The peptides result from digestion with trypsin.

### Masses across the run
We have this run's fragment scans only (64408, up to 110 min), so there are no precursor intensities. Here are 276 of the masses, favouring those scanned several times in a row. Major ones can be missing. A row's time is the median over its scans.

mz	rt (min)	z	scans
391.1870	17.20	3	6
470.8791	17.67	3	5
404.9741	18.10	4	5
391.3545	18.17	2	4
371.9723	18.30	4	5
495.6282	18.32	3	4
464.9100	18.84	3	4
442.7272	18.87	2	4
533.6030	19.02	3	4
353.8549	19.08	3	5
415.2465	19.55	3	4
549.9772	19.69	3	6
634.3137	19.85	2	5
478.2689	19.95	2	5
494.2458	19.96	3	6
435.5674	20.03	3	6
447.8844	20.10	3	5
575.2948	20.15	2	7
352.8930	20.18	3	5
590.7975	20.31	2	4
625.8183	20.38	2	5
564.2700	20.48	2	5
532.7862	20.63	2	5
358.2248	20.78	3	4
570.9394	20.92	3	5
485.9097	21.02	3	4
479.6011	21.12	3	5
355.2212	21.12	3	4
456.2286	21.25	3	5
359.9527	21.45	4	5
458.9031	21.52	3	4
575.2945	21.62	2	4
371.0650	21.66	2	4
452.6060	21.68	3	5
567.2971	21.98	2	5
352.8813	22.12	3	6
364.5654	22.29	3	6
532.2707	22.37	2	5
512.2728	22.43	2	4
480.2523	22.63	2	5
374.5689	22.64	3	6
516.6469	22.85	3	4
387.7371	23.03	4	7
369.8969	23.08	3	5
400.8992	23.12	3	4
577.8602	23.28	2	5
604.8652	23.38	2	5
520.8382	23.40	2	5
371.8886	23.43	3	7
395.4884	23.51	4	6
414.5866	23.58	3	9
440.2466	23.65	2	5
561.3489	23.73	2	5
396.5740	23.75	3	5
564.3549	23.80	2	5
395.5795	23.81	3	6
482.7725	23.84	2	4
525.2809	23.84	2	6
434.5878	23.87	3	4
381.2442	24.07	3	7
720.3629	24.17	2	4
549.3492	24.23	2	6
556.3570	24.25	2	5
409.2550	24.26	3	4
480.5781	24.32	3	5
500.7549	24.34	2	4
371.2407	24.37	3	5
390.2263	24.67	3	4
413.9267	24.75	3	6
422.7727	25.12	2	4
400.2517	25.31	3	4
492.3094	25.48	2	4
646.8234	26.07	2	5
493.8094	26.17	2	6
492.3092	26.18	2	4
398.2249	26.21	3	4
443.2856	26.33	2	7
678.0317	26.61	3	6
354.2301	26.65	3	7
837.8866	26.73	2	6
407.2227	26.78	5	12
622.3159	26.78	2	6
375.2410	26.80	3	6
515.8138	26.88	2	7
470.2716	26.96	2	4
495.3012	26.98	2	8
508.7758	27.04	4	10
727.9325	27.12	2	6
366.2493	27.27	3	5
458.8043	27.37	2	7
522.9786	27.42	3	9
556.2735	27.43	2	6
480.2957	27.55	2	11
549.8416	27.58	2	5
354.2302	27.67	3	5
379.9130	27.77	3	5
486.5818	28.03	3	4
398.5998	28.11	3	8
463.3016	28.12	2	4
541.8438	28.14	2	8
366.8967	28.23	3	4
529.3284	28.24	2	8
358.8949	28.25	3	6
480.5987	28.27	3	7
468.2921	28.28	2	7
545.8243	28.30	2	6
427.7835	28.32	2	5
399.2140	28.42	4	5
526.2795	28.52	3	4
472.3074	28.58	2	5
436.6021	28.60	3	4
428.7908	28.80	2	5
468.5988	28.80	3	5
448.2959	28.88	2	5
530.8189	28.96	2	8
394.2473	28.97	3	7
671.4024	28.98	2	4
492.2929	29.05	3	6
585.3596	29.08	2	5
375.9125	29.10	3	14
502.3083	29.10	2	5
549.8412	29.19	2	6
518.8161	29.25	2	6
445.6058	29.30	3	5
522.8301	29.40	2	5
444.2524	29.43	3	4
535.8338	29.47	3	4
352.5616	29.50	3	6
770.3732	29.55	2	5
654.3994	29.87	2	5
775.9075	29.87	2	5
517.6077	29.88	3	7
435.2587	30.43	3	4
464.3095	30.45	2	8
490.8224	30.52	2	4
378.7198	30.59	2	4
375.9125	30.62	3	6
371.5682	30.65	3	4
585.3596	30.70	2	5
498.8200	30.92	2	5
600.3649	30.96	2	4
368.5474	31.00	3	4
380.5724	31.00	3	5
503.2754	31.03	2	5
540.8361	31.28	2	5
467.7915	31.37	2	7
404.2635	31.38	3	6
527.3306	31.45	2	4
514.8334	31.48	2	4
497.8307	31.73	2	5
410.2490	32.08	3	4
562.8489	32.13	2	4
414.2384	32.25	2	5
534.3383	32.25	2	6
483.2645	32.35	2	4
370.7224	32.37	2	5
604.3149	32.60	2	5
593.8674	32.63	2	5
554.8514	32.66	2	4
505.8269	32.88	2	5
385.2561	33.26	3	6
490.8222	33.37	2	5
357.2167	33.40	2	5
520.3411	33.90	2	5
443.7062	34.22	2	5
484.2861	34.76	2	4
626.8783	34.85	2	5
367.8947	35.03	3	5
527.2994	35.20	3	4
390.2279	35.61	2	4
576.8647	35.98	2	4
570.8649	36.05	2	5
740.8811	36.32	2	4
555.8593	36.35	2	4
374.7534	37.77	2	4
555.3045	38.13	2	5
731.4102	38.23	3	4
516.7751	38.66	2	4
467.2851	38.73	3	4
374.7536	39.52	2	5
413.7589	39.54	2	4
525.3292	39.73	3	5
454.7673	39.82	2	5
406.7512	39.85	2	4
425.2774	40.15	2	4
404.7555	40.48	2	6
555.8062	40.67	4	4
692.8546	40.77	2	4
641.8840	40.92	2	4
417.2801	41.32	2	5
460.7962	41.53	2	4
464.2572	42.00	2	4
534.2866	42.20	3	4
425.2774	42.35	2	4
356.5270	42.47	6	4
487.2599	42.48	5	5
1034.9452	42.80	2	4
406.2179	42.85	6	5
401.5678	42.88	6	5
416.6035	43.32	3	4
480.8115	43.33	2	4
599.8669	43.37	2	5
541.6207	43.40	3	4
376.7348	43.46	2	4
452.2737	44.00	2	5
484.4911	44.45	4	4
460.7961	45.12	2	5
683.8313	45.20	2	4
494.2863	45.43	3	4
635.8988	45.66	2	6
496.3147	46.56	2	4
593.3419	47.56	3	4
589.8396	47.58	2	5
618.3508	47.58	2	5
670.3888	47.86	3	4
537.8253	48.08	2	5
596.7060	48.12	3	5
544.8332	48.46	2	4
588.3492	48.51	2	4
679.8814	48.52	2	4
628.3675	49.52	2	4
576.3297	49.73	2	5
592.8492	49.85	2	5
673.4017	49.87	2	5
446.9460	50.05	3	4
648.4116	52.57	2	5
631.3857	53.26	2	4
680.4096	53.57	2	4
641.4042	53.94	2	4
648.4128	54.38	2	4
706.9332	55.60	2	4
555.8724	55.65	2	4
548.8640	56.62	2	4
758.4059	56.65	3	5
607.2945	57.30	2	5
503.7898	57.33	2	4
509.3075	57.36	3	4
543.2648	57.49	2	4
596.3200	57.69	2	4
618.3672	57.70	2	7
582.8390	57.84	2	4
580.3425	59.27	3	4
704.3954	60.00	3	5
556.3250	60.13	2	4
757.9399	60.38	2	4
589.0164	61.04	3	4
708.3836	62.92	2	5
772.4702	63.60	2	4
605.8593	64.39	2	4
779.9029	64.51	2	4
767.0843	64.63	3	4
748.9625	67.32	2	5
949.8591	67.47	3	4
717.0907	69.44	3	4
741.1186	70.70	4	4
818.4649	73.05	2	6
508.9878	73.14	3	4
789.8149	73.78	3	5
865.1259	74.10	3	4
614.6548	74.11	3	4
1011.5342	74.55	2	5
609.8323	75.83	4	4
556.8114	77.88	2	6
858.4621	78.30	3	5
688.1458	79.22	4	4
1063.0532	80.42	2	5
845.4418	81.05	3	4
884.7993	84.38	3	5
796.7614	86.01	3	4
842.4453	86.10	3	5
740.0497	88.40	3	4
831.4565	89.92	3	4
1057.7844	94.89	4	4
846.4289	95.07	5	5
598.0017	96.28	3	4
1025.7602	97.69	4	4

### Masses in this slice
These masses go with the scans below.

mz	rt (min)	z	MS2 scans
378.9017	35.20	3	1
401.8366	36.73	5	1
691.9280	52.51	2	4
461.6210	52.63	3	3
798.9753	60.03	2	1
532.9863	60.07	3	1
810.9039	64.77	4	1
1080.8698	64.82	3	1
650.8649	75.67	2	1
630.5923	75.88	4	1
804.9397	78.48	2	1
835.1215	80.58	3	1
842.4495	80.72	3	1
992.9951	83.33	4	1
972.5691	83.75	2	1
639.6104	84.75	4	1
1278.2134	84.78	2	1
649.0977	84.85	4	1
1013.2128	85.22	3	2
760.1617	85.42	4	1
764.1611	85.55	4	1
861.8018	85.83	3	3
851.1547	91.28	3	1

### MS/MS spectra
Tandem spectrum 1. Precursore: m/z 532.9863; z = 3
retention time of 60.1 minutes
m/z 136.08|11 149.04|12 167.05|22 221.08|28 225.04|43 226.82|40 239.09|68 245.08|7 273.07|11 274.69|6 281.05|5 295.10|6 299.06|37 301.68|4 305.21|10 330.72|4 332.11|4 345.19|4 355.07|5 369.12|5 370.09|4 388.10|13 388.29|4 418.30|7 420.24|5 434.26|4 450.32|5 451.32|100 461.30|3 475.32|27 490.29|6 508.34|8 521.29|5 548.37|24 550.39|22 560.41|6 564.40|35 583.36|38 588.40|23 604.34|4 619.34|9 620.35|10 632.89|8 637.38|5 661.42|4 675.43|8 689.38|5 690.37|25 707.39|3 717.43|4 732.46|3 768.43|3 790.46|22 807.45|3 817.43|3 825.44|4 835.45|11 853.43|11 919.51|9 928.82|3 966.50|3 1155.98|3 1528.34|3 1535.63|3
Assignments:
451.32,y1+
475.32,b2+
588.40,b3+
790.46,b5+
550.39,y2+
305.21,tag ion
919.51,b6+
675.43,b4+
418.30,b1+
560.41,a3+
332.11,int. SDE
661.42,y3-NH3+
Shortlist:
#1 (tmtpro)-LGISDEQVK(tmtpro) (0.99)

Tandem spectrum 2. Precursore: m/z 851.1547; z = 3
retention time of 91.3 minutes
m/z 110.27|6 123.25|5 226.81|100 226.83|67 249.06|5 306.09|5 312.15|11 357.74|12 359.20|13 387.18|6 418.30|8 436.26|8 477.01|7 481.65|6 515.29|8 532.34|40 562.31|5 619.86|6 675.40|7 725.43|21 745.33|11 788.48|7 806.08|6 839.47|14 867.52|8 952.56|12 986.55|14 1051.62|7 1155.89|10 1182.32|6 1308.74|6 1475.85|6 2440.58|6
Assignments: no assignments
Shortlist: unknown

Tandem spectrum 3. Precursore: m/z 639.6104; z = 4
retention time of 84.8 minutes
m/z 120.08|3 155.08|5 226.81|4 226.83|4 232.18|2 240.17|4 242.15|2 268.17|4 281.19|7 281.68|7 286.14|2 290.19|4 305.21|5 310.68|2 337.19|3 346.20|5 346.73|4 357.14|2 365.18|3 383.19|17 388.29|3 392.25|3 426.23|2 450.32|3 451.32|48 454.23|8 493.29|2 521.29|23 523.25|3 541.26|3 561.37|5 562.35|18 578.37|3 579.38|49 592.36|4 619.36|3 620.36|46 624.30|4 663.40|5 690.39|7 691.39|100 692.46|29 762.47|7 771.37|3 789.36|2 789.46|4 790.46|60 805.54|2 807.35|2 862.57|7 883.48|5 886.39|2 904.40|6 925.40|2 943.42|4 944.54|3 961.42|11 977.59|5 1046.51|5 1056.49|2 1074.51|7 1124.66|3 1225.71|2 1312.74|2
Assignments:
691.39,b4+
790.46,b5+
579.38,y2+
451.32,y1+
620.36,b3+
692.46,y3+
521.29,b2+
562.35,y2-NH3+
383.19,int. PGID
454.23,int. PGIDA
862.57,y5+
762.47,a5+
281.68,y2-NH3++
561.37,y2-H2O+
663.40,a4+
977.59,y6+
155.08,int. PG
305.21,tag ion
883.48,y14++
592.36,a3+
346.73,y3++
268.17,int. AVP
290.19,y2++
392.25,b1+
1124.66,y7+
541.26,int. PGIDAS
944.54,b7+
120.08,immonium F
242.15,int. IQ
286.14,int. GID
1312.74,y9+
805.54,y4+
1225.71,y8+
493.29,a2+
Shortlist:
#1 (tmtpro)-SEVAVPGIDASTFDGIIQK(tmtpro) (0.99)

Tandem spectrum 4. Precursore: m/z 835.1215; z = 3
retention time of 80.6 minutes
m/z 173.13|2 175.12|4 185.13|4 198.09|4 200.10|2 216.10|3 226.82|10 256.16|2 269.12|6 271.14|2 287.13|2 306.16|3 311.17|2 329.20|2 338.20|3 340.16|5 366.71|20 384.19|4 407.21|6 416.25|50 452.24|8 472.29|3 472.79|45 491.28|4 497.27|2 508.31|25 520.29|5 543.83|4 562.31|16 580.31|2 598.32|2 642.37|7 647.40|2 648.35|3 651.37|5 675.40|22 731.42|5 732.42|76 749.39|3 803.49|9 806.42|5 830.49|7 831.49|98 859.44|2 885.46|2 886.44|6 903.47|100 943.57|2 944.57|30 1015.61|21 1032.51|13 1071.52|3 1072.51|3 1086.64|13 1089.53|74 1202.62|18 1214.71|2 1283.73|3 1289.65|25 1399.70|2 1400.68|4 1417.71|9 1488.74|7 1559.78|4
Assignments:
903.47,y8+
831.49,b6+
732.42,b5+
1089.53,y10+
944.57,b7+
1289.65,y12+
675.40,b4+
1015.61,b8+
1202.62,y11+
562.31,b3+
1032.51,y9+
1086.64,b9+
1417.71,y13+
803.49,a6+
452.24,y8++
1488.74,y14+
407.21,y3+
886.44,y8-NH3+
269.12,int. AQS-H2O
806.42,y7+
520.29,y4+
198.09,int. QS-H2O
1400.68,y13-NH3+
1559.78,y15+
491.28,b2+
185.13,int. AI
175.12,y1+
384.19,int. PGTQ
306.16,y2+
1071.52,y10-H2O+
648.35,y5+
216.10,int. QS
1283.73,b11-H2O+
749.39,y6+
1072.51,y10-NH3+
200.10,int. AQ
287.13,int. AQS
497.27,int. PGTQL
256.16,int. IAA
647.40,a4+
271.14,int. AAQ
1399.70,y13-H2O+
885.46,y8-H2O+
598.32,int. PGTQLT
1214.71,b10+
Shortlist:
#1 (tmtpro)-GEAIGVIAAQSIGEPGTQLTMR (0.99)

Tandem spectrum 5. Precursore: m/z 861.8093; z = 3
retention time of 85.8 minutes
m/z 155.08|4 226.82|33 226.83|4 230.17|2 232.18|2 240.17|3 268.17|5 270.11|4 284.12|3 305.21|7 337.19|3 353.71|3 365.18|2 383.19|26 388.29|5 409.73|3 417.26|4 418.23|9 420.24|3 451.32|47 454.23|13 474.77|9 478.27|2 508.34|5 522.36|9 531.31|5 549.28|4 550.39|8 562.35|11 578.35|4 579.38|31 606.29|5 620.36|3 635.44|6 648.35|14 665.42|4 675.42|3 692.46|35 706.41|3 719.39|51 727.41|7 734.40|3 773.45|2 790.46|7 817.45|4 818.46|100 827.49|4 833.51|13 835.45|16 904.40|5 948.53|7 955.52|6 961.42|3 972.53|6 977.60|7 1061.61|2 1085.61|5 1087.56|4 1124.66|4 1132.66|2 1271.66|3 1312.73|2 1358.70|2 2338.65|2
Relative to scan 3, this peptide measures about 27.99 Da heavier. Recurring here: scan 3's y1+, y2+, y3+, y6+, y7+ and y9+. Moved by the same mass: scan 3's b1+ to 420.24, b2+ to 549.28, b3+ to 648.35, b4+ to 719.39, b5+ to 818.46.
Assignments:
818.46,b5+
719.39,b4+
451.32,y1+
692.46,y3+
579.38,y2+
383.19,int. PGID
648.35,b3+
454.23,int. PGIDA
562.35,y2-NH3+
305.21,tag ion
977.60,y6+
790.46,a5+
972.53,b7+
268.17,int. AVP
1085.61,b8+
155.08,int. PG
1124.66,y7+
549.28,b2+
620.36,a3+
420.24,b1+
1358.70,b11+
1312.73,y9+
Shortlist:
#1 (tmtpro)-S(fo)EVAVPGIDASTFDGIIQK(tmtpro) (0.90)

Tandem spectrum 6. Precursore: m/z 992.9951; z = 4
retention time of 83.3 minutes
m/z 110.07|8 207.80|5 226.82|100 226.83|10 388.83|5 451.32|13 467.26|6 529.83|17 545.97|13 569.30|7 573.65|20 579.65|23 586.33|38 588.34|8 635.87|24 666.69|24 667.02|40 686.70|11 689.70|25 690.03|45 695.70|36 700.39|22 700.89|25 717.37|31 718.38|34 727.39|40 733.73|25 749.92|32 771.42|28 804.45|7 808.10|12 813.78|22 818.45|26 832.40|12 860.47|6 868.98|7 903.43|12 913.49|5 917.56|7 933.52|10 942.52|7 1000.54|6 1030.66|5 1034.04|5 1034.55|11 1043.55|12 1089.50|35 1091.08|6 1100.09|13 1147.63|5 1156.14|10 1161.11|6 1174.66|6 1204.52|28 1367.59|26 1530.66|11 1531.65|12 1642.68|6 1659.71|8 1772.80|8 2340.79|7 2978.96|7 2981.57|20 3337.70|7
Assignments:
667.02,b12+++ 13C
586.33,y6+
695.70,b13+++
1089.50,y11+
749.92,b8++
717.37,y7+
1204.52,y12+
818.45,b9++
1367.59,y13+
700.89,b7++ 13C
666.69,b12+++
635.87,b6++
579.65,b10+++
813.78,b16+++
700.39,b7++
529.83,b4++
545.97,b9+++
1531.65,y14+ 13C
832.40,y8+
903.43,y9+
1530.66,y14+
1034.55,b13-H2O++ 13C
1156.14,b15++
110.07,immonium H
868.98,b10++
942.52,b11++
569.30,y6-NH3+
860.47,b10-NH3++
1091.08,b14-NH3++
1147.63,b15-NH3++
1034.04,b13-H2O++
Shortlist:
#1 (tmtpro)-SK(tmtpro)YAPDEVHTFNSLLQYYDGEADMPGGLSR (0.99)

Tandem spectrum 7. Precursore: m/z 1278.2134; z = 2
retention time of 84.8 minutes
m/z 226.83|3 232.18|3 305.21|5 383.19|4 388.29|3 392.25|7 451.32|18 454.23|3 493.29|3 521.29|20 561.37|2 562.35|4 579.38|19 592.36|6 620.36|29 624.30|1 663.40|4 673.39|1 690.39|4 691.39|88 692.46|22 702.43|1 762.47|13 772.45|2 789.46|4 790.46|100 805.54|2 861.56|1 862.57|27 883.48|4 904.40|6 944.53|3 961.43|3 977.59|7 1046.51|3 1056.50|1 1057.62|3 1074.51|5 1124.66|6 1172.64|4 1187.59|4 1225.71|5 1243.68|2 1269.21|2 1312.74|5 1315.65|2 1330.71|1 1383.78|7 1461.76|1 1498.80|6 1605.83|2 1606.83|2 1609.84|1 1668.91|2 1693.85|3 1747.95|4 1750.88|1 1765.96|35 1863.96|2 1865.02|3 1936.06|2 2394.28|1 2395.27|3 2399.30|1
Same neutral mass as scan 3, at another charge and at about the same time. Shared peaks include scan 3's y3+, y4+, y5+, y6+, y7+, y8+, y9+ and y14++.
Assignments:
790.46,b5+
691.39,b4+
1765.96,y14+
620.36,b3+
862.57,y5+
692.46,y3+
521.29,b2+
579.38,y2+
451.32,y1+
762.47,a5+
977.59,y6+
1383.78,y10+
392.25,b1+
592.36,a3+
1124.66,y7+
1498.80,y11+
1312.74,y9+
305.21,tag ion
1225.71,y8+
562.35,y2-NH3+
663.40,a4+
883.48,y14++
1747.95,y14-H2O+
1172.64,b9+
383.19,int. PGID
944.53,b7+
1057.62,b8+
1693.85,b14+
454.23,int. PGIDA
493.29,a2+
1865.02,y15+
1269.21,prec-H2O++
1936.06,y16+
805.54,y4+
561.37,y2-H2O+
1863.96,b16+
1668.91,y13+
772.45,b5-H2O+
1243.68,b10+
1330.71,b11+
673.39,b4-H2O+
1750.88,b15+
Shortlist:
#1 (tmtpro)-SEVAVPGIDASTFDGIIQK(tmtpro) (0.99)

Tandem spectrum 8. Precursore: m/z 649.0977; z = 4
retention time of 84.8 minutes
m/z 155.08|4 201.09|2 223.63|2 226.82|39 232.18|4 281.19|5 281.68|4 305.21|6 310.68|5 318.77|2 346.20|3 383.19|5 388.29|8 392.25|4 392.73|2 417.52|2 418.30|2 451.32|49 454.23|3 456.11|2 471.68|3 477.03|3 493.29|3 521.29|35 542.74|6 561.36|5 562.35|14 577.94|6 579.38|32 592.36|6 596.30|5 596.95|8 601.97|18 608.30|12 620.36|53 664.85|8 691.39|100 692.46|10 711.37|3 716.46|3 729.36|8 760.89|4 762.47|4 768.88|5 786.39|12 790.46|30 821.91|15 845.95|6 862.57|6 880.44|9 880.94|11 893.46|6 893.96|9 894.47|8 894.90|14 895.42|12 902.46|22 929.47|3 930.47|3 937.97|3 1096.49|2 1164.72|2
Relative to scan 3, the neutral mass is about 37.95 Da heavier. Recurring here: scan 3's b2+, b3+, b4+, b5+, y1+, y2+, y3+ and y5+. Moved by the same mass, divided by the ion's charge: that scan's y14++ to 902.46.
Assignments:
691.39,b4+
620.36,b3+
451.32,y1+
521.29,b2+
579.38,y2+
790.46,b5+
902.46,y14++
562.35,y2-NH3+
692.46,y3+
893.96,y14-H2O++ 13C
305.21,tag ion
862.57,y5+
893.46,y14-H2O++
592.36,a3+
561.36,y2-H2O+
383.19,int. PGID
768.88,y11++
281.68,y2-NH3++
155.08,int. PG
392.25,b1+
762.47,a5+
711.37,y10++
454.23,int. PGIDA
493.29,a2+
Shortlist:
#1 (tmtpro)-SEVAVPGIDASTFDGIIQK(tmtpro) with a calcium ion in place of two protons (+37.947 Da) (unlocalised) (0.90)

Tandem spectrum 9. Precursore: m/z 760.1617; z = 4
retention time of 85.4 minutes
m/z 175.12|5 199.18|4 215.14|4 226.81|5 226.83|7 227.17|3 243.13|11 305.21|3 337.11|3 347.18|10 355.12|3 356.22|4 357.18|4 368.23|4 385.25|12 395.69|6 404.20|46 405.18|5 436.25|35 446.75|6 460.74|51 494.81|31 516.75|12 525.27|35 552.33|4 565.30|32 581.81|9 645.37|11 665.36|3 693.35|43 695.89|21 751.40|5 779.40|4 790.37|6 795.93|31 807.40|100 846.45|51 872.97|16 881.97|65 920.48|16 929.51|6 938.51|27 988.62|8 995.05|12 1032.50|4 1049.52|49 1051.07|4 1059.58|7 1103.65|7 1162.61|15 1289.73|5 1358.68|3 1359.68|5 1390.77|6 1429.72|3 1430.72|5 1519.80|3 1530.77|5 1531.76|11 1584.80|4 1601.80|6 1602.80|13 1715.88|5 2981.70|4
Assignments:
807.40,b4+
881.97,y13++
846.45,y12++
1049.52,b6+
693.35,b3+
436.25,b1+
565.30,b2+
795.93,y11++
494.81,y6++
938.51,y14++
695.89,y9++
920.48,b5+
872.97,y13-H2O++
1162.61,b7+
385.25,y3+
995.05,y15++
243.13,int. LE
645.37,y8++
988.62,y6+
1059.58,y16++
1103.65,y7+
790.37,b4-NH3+
929.51,y14-H2O++
1390.77,y9+
751.40,y10-H2O++
175.12,y1+
1289.73,y8+
356.22,int. LEL
199.18,int. LL-CO
552.33,y7++
1032.50,b6-NH3+
779.40,a4+
1051.07,y16-NH3++
357.18,int. NLE
368.23,y3-NH3+
215.14,int. LE-CO
305.21,tag ion
227.17,int. LL
1519.80,y10+
665.36,a3+
Shortlist:
#1 (tmtpro)-MEQNLELLATAETWDNGK(tmtpro)PIR (0.99)

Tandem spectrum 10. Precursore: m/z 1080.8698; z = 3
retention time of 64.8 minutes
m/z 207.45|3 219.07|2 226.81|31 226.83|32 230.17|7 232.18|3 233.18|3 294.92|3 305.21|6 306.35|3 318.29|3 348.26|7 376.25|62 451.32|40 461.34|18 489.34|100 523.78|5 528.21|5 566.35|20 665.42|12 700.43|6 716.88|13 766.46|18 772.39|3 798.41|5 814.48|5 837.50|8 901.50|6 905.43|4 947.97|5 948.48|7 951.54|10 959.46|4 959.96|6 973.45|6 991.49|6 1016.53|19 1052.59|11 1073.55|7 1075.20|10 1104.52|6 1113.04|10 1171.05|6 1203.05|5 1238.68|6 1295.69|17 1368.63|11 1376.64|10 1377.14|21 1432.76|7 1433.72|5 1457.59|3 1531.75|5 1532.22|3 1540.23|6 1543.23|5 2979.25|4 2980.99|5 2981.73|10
Assignments:
489.34,b2+
376.25,b1+
451.32,y1+
1377.14,y22++ 13C
566.35,y2+
1016.53,b7+
766.46,y4+
461.34,a2+
1295.69,y9+
716.88,y10++
665.42,y3+
1052.59,y7+
1113.04,y17++
1376.64,y22++
951.54,y6+
1075.20,prec-NH3+++
837.50,y5+
348.26,a1+
1432.76,y10+
948.48,y14++ 13C
1073.55,b8+
901.50,b6+
1104.52,y17-NH3++
973.45,b15++
1238.68,y8+
700.43,b4+
305.21,tag ion
991.49,y15++
947.97,y14++
1531.75,b12+
814.48,b5+
528.21,int. PNNSN(deam)
798.41,y11++
Shortlist:
#1 (tmtpro)-AIPNNSN(deam)GWSGQNYHGWTNATVDK(tmtpro) (0.99)

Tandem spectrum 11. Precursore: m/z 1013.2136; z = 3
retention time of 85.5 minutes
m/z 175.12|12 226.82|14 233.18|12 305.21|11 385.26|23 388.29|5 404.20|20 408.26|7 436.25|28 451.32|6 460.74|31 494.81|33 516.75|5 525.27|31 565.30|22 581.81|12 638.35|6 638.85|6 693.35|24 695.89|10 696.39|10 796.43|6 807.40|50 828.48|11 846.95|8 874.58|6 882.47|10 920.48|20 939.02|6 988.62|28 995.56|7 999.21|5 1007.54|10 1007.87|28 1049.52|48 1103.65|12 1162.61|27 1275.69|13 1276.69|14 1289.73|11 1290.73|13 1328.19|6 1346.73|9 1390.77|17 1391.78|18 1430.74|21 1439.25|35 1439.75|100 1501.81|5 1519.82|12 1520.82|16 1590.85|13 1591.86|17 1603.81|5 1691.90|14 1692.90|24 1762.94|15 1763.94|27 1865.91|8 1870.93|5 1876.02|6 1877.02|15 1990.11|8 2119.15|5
The same neutral mass as scan 9, at another charge and at about the same time. Shared peaks include that scan's y3+, y6+, y6++, y7+, y8+, y9+, y9++ and y10+.
Assignments:
807.40,b4+
1049.52,b6+
494.81,y6++
988.62,y6+
1007.87,prec-NH3+++ 13C
436.25,b1+
1763.94,y13+ 13C
1162.61,b7+
1692.90,y12+ 13C
693.35,b3+
385.26,y3+
565.30,b2+
1430.74,b10-NH3+
920.48,b5+
1391.78,y9+ 13C
1591.86,y11+ 13C
1390.77,y9+
1520.82,y10+ 13C
1762.94,y13+
1276.69,b8+ 13C
1691.90,y12+
1290.73,y8+ 13C
1275.69,b8+
1590.85,y11+
1103.65,y7+
1519.82,y10+
175.12,y1+
305.21,tag ion
1289.73,y8+
1007.54,prec-NH3+++
696.39,y9++ 13C
695.89,y9++
1346.73,b9+
408.26,a1+
1876.02,y14+
874.58,y5+
Shortlist:
#1 (tmtpro)-MEQNLELLATAETWDNGK(tmtpro)PIR (0.99)

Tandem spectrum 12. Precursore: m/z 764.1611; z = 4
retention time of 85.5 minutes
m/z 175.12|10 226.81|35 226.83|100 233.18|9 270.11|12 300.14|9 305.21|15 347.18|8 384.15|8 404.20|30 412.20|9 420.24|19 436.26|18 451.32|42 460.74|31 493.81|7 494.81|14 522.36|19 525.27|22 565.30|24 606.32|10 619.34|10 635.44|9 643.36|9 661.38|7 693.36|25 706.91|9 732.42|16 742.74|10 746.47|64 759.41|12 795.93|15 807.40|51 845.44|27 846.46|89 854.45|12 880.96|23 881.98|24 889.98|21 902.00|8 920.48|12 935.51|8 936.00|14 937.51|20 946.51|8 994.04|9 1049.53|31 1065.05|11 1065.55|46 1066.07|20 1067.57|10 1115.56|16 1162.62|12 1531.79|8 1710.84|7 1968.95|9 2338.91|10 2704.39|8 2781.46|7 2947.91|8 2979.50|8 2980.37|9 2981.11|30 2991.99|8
Assignments:
807.40,b4+
1049.53,b6+
845.44,y12-H2O++
693.36,b3+
565.30,b2+
880.96,y13-H2O++
889.98,y13++
937.51,y14-H2O++
436.26,b1+
305.21,tag ion
494.81,y6++
854.45,y12++
759.41,y10-H2O++
1162.62,b7+
920.48,b5+
1067.57,y16++
175.12,y1+
994.04,y15-H2O++
946.51,y14++
Shortlist:
#1 (tmtpro)-MEQNLELLATAETW(ox)DNGK(tmtpro)PIR (0.35)

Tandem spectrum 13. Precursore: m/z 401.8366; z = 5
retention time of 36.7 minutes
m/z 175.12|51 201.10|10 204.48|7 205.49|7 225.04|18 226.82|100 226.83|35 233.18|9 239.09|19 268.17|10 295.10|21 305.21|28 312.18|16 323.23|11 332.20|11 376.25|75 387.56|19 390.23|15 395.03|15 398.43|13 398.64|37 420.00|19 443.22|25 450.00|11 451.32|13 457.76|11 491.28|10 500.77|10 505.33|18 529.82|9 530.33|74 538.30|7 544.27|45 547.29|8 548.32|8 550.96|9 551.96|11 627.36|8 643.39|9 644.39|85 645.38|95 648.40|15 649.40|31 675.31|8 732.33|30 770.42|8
Assignments: no assignments
Shortlist: no confident match

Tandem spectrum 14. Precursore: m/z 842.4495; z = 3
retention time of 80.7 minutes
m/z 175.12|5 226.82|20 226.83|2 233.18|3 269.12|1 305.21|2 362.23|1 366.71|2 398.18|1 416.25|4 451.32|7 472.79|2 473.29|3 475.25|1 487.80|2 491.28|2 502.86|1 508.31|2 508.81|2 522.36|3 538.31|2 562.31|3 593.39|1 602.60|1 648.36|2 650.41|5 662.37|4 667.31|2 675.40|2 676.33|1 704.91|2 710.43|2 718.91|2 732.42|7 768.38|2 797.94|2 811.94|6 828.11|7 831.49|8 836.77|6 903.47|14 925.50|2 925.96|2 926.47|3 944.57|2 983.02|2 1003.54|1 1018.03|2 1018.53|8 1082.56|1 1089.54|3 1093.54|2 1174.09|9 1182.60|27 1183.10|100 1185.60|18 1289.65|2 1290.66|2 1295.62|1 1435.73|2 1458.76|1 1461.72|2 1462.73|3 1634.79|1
Assignments: no assignments
Shortlist: none found

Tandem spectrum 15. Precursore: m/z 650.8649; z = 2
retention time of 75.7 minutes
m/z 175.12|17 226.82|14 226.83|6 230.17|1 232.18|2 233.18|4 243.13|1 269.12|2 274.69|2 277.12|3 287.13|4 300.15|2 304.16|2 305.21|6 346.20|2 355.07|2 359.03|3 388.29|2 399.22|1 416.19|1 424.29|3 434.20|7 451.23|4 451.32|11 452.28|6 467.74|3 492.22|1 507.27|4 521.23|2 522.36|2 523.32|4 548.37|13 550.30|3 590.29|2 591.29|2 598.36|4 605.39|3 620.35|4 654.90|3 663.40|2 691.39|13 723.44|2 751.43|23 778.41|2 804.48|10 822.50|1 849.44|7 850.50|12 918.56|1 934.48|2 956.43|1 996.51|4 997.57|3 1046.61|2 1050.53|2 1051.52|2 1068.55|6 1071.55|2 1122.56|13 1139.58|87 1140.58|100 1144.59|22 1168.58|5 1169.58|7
Assignments:
751.43,b4+
175.12,y1+
850.50,b5+
849.44,y7+
434.20,y3-NH3+
452.28,b1+
305.21,tag ion
287.13,y2-NH3+
523.32,b2+
451.23,y3+
424.29,a1+
997.57,b6+
550.30,y4+
778.41,y6+
304.16,y2+
723.44,a4+
822.50,a5+
Shortlist:
#1 (tmtpro)-FAEVVFER (0.99)

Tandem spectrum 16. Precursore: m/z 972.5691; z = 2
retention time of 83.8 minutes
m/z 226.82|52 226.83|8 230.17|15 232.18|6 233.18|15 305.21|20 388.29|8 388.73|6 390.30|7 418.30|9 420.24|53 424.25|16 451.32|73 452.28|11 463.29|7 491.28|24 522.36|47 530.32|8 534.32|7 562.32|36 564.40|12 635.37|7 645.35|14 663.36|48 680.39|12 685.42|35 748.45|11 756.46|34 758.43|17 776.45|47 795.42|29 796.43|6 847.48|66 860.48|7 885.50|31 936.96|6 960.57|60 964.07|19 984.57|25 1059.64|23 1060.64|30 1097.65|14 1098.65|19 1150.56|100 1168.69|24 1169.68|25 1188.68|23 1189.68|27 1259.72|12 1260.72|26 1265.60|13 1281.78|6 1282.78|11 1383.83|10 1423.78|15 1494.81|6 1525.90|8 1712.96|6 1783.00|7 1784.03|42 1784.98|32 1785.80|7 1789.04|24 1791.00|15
Assignments:
451.32,y1+
847.48,b6+
960.57,b7+
420.24,b1+
663.36,b4+
776.45,b5+
522.36,y2+
562.32,b3+
685.42,y3+
756.46,y4+
885.50,y5+
1060.64,b8+ 13C
1189.68,b9+ 13C
1169.68,y8+ 13C
984.57,y6+
491.28,b2+
1168.69,y8+
1059.64,b8+
1188.68,b9+
305.21,tag ion
1098.65,y7+ 13C
758.43,b5-H2O+
1097.65,y7+
645.35,b4-H2O+
1259.72,b10+
748.45,a5+
635.37,a4+
534.32,a3+
463.29,a2+
1281.78,y9+
Shortlist:
#1 (tmtpro)-DAATIALVEAYAK(tmtpro) (0.99)

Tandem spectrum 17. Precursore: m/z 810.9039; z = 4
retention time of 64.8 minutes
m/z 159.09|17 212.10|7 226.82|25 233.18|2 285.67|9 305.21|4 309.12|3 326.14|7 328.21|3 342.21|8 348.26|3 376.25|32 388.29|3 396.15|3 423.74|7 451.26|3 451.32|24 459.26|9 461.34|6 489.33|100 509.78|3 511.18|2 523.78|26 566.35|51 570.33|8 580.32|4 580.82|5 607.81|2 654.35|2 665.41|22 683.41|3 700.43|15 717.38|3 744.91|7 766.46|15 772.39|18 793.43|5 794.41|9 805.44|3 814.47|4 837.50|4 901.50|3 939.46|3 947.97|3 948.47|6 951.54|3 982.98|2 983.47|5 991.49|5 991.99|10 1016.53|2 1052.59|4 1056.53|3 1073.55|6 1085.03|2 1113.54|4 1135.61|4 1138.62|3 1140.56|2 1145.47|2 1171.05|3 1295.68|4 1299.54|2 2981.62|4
Same neutral mass as scan 10, at another charge and at about the same time. Recurring here: that scan's y3+, y4+, y5+, y6+, y7+, y9+, y14++ and y15++.
Assignments:
489.33,b2+
566.35,y2+
376.25,b1+
451.32,y1+
665.41,y3+
159.09,immonium W
700.43,b4+
766.46,y4+
991.99,y15++ 13C
212.10,int. PN
326.14,int. PNN
1073.55,b8+
461.34,a2+
948.47,y14++ 13C
991.49,y15++
837.50,y5+
814.47,b5+
1052.59,y7+
305.21,tag ion
1295.68,y9+
348.26,a1+
947.97,y14++
1056.53,b8-NH3+
951.54,y6+
939.46,y14-NH3++
901.50,b6+
982.98,y15-NH3++
1016.53,b7+
Shortlist:
#1 (tmtpro)-AIPNNSN(deam)GWSGQNYHGWTNATVDK(tmtpro) (0.99)

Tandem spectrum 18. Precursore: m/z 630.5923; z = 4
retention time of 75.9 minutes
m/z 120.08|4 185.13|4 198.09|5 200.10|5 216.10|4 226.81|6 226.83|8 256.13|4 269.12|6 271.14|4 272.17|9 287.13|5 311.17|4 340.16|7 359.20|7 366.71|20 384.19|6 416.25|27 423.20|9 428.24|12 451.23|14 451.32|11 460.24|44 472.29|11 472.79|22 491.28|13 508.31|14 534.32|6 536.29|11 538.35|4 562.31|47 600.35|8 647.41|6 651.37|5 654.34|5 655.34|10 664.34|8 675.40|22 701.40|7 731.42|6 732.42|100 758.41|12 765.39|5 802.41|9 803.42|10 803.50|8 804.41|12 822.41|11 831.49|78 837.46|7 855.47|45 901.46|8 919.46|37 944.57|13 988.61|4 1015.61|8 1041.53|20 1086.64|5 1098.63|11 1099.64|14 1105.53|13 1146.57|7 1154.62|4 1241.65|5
Compared with scan 4, the neutral mass is about 16.00 Da heavier. Shared peaks include that scan's b2+, b3+, b4+, b5+, b6+, b7+, b8+ and b9+. Shifted by that mass: scan 4's y3+ to 423.20, y4+ to 536.29, y5+ to 664.34, y6+ to 765.39, y7+ to 822.41.
Assignments:
732.42,b5+
831.49,b6+
562.31,b3+
855.47,y8-CH4SO+
460.24,y8++
919.46,y8+
675.40,b4+
1041.53,y10-CH4SO+
451.23,y8-H2O++
491.28,b2+
944.57,b7+
1105.53,y10+
428.24,y8-CH4SO++
758.41,y7-CH4SO+
536.29,y4+
472.29,y4-CH4SO+
822.41,y7+
423.20,y3+
600.35,y5-CH4SO+
664.34,y5+
901.46,y8-H2O+
1015.61,b8+
803.50,a6+
701.40,y6-CH4SO+
359.20,y3-CH4SO+
534.32,a3+
269.12,int. AQS-H2O
384.19,int. PGTQ
287.13,int. AQS
200.10,int. AQ
1241.65,y12-CH4SO+
1086.64,b9+
198.09,int. QS-H2O
765.39,y6+
185.13,int. AI
1154.62,y11-CH4SO+
271.14,int. AAQ
216.10,int. QS
256.13,int. PGT
Shortlist:
#1 (tmtpro)-GEAIGVIAAQSIGEPGTQLTM(ox)R (0.99)

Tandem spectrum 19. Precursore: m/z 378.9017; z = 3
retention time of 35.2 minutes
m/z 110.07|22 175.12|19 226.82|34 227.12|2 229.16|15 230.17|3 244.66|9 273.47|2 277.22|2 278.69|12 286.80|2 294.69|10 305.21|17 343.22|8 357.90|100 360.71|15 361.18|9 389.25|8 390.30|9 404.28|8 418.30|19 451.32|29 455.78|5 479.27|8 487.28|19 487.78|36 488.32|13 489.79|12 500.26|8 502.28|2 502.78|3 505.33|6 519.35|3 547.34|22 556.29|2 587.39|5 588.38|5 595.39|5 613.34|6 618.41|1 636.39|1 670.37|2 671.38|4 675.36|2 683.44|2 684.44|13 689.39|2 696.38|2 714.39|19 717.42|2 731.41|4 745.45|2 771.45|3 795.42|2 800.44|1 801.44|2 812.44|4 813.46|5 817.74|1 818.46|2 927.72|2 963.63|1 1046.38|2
Assignments:
714.39,y6-NH3+
175.12,y1+
305.21,tag ion
361.18,y3+
500.26,y4-NH3+
404.28,b1+
505.33,b2+
613.34,y5-NH3+
731.41,y6+
618.41,b3+
Shortlist:
#1 (tmtpro)-VTLRGER (0.90)

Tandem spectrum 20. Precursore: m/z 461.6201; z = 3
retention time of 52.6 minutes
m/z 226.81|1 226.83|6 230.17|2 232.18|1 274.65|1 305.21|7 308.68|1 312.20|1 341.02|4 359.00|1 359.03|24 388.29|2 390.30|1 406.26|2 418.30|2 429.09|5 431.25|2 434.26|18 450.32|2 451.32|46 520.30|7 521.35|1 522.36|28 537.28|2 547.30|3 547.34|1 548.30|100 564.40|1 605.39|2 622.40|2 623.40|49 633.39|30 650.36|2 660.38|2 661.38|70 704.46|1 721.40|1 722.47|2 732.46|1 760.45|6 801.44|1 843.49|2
Assignments:
548.30,b2+
661.38,b3+
623.40,y3+
451.32,y1+
633.39,a3+
522.36,y2+
434.26,b1+
305.21,tag ion
520.30,a2+
760.45,b4+
722.47,y4+
406.26,a1+
605.39,y3-H2O+
843.49,b5-H2O+
704.46,y4-H2O+
732.46,a4+
312.20,y3++
Shortlist:
#1 (tmtpro)-ENLVTAK(tmtpro) (0.99)

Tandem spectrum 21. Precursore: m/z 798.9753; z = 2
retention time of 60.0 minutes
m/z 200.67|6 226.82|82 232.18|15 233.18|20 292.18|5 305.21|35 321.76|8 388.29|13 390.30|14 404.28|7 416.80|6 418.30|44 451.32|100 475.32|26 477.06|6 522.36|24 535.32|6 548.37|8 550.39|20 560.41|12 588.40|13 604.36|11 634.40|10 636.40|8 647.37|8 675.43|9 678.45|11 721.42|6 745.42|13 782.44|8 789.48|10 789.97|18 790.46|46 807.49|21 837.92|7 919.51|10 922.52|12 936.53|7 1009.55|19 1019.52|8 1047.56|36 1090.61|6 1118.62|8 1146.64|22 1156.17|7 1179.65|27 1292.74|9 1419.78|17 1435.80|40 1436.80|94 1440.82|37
The same neutral mass as scan 1, at another charge and at about the same time. The peaks in common include scan 1's b1+, b2+, b3+, b4+, b5+, b6+, y1+ and y2+.
Assignments:
451.32,y1+
790.46,b5+
418.30,b1+
1047.56,b7+
305.21,tag ion
1179.65,y8+
475.32,b2+
1146.64,b8+
807.49,y4+
550.39,y2+
1009.55,y6+
789.97,prec-H2O++
390.30,a1+
588.40,b3+
560.41,a3+
922.52,y5+
678.45,y3+
919.51,b6+
789.48,y4-H2O+
675.43,b4+
Shortlist:
#1 (tmtpro)-LGISDEQVK(tmtpro) (0.99)

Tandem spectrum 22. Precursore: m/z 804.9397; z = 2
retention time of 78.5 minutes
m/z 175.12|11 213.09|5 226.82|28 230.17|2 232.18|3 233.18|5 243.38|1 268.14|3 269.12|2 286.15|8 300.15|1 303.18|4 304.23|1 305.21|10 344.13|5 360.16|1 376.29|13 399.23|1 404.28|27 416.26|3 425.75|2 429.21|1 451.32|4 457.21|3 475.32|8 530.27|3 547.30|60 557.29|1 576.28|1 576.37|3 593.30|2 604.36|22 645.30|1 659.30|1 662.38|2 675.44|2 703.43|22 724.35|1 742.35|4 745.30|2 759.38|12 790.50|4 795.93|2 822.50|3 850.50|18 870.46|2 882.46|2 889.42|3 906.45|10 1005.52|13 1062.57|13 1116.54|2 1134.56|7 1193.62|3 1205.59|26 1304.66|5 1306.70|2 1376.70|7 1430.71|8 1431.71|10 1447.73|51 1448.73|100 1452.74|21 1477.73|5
Assignments:
547.30,y4+
404.28,b1+
1205.59,y10+
703.43,b4+
604.36,b3+
850.50,b5+
1005.52,y8+
376.29,a1+
1062.57,b7+
759.38,y6+
175.12,y1+
305.21,tag ion
906.45,y7+
475.32,b2+
286.15,y2-NH3+
1134.56,y9+
213.09,int. PD
344.13,int. PDM
742.35,y6-NH3+
303.18,y2+
889.42,y7-NH3+
1193.62,b8+
576.37,a3+
822.50,a5+
416.26,y3+
457.21,int. PDMI
530.27,y4-NH3+
1306.70,b9+
795.93,prec-H2O++
675.44,a4+
1116.54,y9-H2O+
399.23,y3-NH3+
300.15,int. AEV
645.30,y5-NH3+
360.16,int. FPD
Shortlist:
#1 (tmtpro)-VAEVFPDMIQR (0.99)

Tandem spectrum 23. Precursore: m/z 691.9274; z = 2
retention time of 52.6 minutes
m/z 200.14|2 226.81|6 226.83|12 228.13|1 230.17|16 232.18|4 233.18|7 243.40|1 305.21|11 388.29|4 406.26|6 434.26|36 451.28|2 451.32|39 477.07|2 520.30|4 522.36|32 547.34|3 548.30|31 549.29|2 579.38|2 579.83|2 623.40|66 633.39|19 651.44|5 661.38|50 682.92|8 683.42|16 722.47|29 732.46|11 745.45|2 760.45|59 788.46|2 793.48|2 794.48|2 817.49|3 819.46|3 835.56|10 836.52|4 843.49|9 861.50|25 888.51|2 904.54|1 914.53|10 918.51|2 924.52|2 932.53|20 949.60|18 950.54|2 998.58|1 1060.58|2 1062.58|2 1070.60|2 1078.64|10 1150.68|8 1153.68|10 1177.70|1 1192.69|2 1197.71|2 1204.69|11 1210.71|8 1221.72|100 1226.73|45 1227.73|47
The same neutral mass as scan 20, at another charge and at about the same time. Recurring here: scan 20's b1+, b2+, b3+, b4+, y1+, y2+, y3+ and y4+.
Assignments:
623.40,y3+
760.45,b4+
661.38,b3+
451.32,y1+
434.26,b1+
522.36,y2+
548.30,b2+
722.47,y4+
861.50,b5+
932.53,b6+
633.39,a3+
949.60,y6+
683.42,prec-NH3++
305.21,tag ion
732.46,a4+
914.53,b6-H2O+
835.56,y5+
843.49,b5-H2O+
682.92,prec-H2O++
406.26,a1+
520.30,a2+
200.14,int. NL-CO
904.54,a6+
228.13,int. NL
Shortlist:
#1 (tmtpro)-ENLVTAK(tmtpro) (0.99)

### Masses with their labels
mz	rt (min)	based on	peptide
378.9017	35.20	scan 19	(tmtpro)-VTLRGER
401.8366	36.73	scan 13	not assigned
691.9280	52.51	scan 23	(tmtpro)-ENLVTAK(tmtpro)
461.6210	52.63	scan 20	(tmtpro)-ENLVTAK(tmtpro)
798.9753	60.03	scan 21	(tmtpro)-LGISDEQVK(tmtpro)
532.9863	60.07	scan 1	(tmtpro)-LGISDEQVK(tmtpro)
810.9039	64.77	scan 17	(tmtpro)-AIPNNSN(deam)GWSGQNYHGWTNATVDK(tmtpro)
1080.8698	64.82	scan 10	(tmtpro)-AIPNNSN(deam)GWSGQNYHGWTNATVDK(tmtpro)
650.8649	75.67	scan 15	(tmtpro)-FAEVVFER
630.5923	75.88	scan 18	(tmtpro)-GEAIGVIAAQSIGEPGTQLTM(ox)R
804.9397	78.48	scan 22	(tmtpro)-VAEVFPDMIQR
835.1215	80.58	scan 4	(tmtpro)-GEAIGVIAAQSIGEPGTQLTMR
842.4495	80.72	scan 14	not assigned
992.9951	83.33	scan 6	(tmtpro)-SK(tmtpro)YAPDEVHTFNSLLQYYDGEADMPGGLSR
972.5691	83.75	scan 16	(tmtpro)-DAATIALVEAYAK(tmtpro)
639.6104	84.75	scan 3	(tmtpro)-SEVAVPGIDASTFDGIIQK(tmtpro)
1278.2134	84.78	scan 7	(tmtpro)-SEVAVPGIDASTFDGIIQK(tmtpro)
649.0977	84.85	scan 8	(tmtpro)-SEVAVPGIDASTFDGIIQK(tmtpro) and a calcium ion in place of two protons (+37.947 Da), position not fixed by the fragments
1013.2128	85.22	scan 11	(tmtpro)-MEQNLELLATAETWDNGK(tmtpro)PIR
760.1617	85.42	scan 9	(tmtpro)-MEQNLELLATAETWDNGK(tmtpro)PIR
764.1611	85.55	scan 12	(tmtpro)-MEQNLELLATAETW(ox)DNGK(tmtpro)PIR (only a guess)
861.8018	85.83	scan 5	(tmtpro)-S(fo)EVAVPGIDASTFDGIIQK(tmtpro)
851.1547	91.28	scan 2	not assigned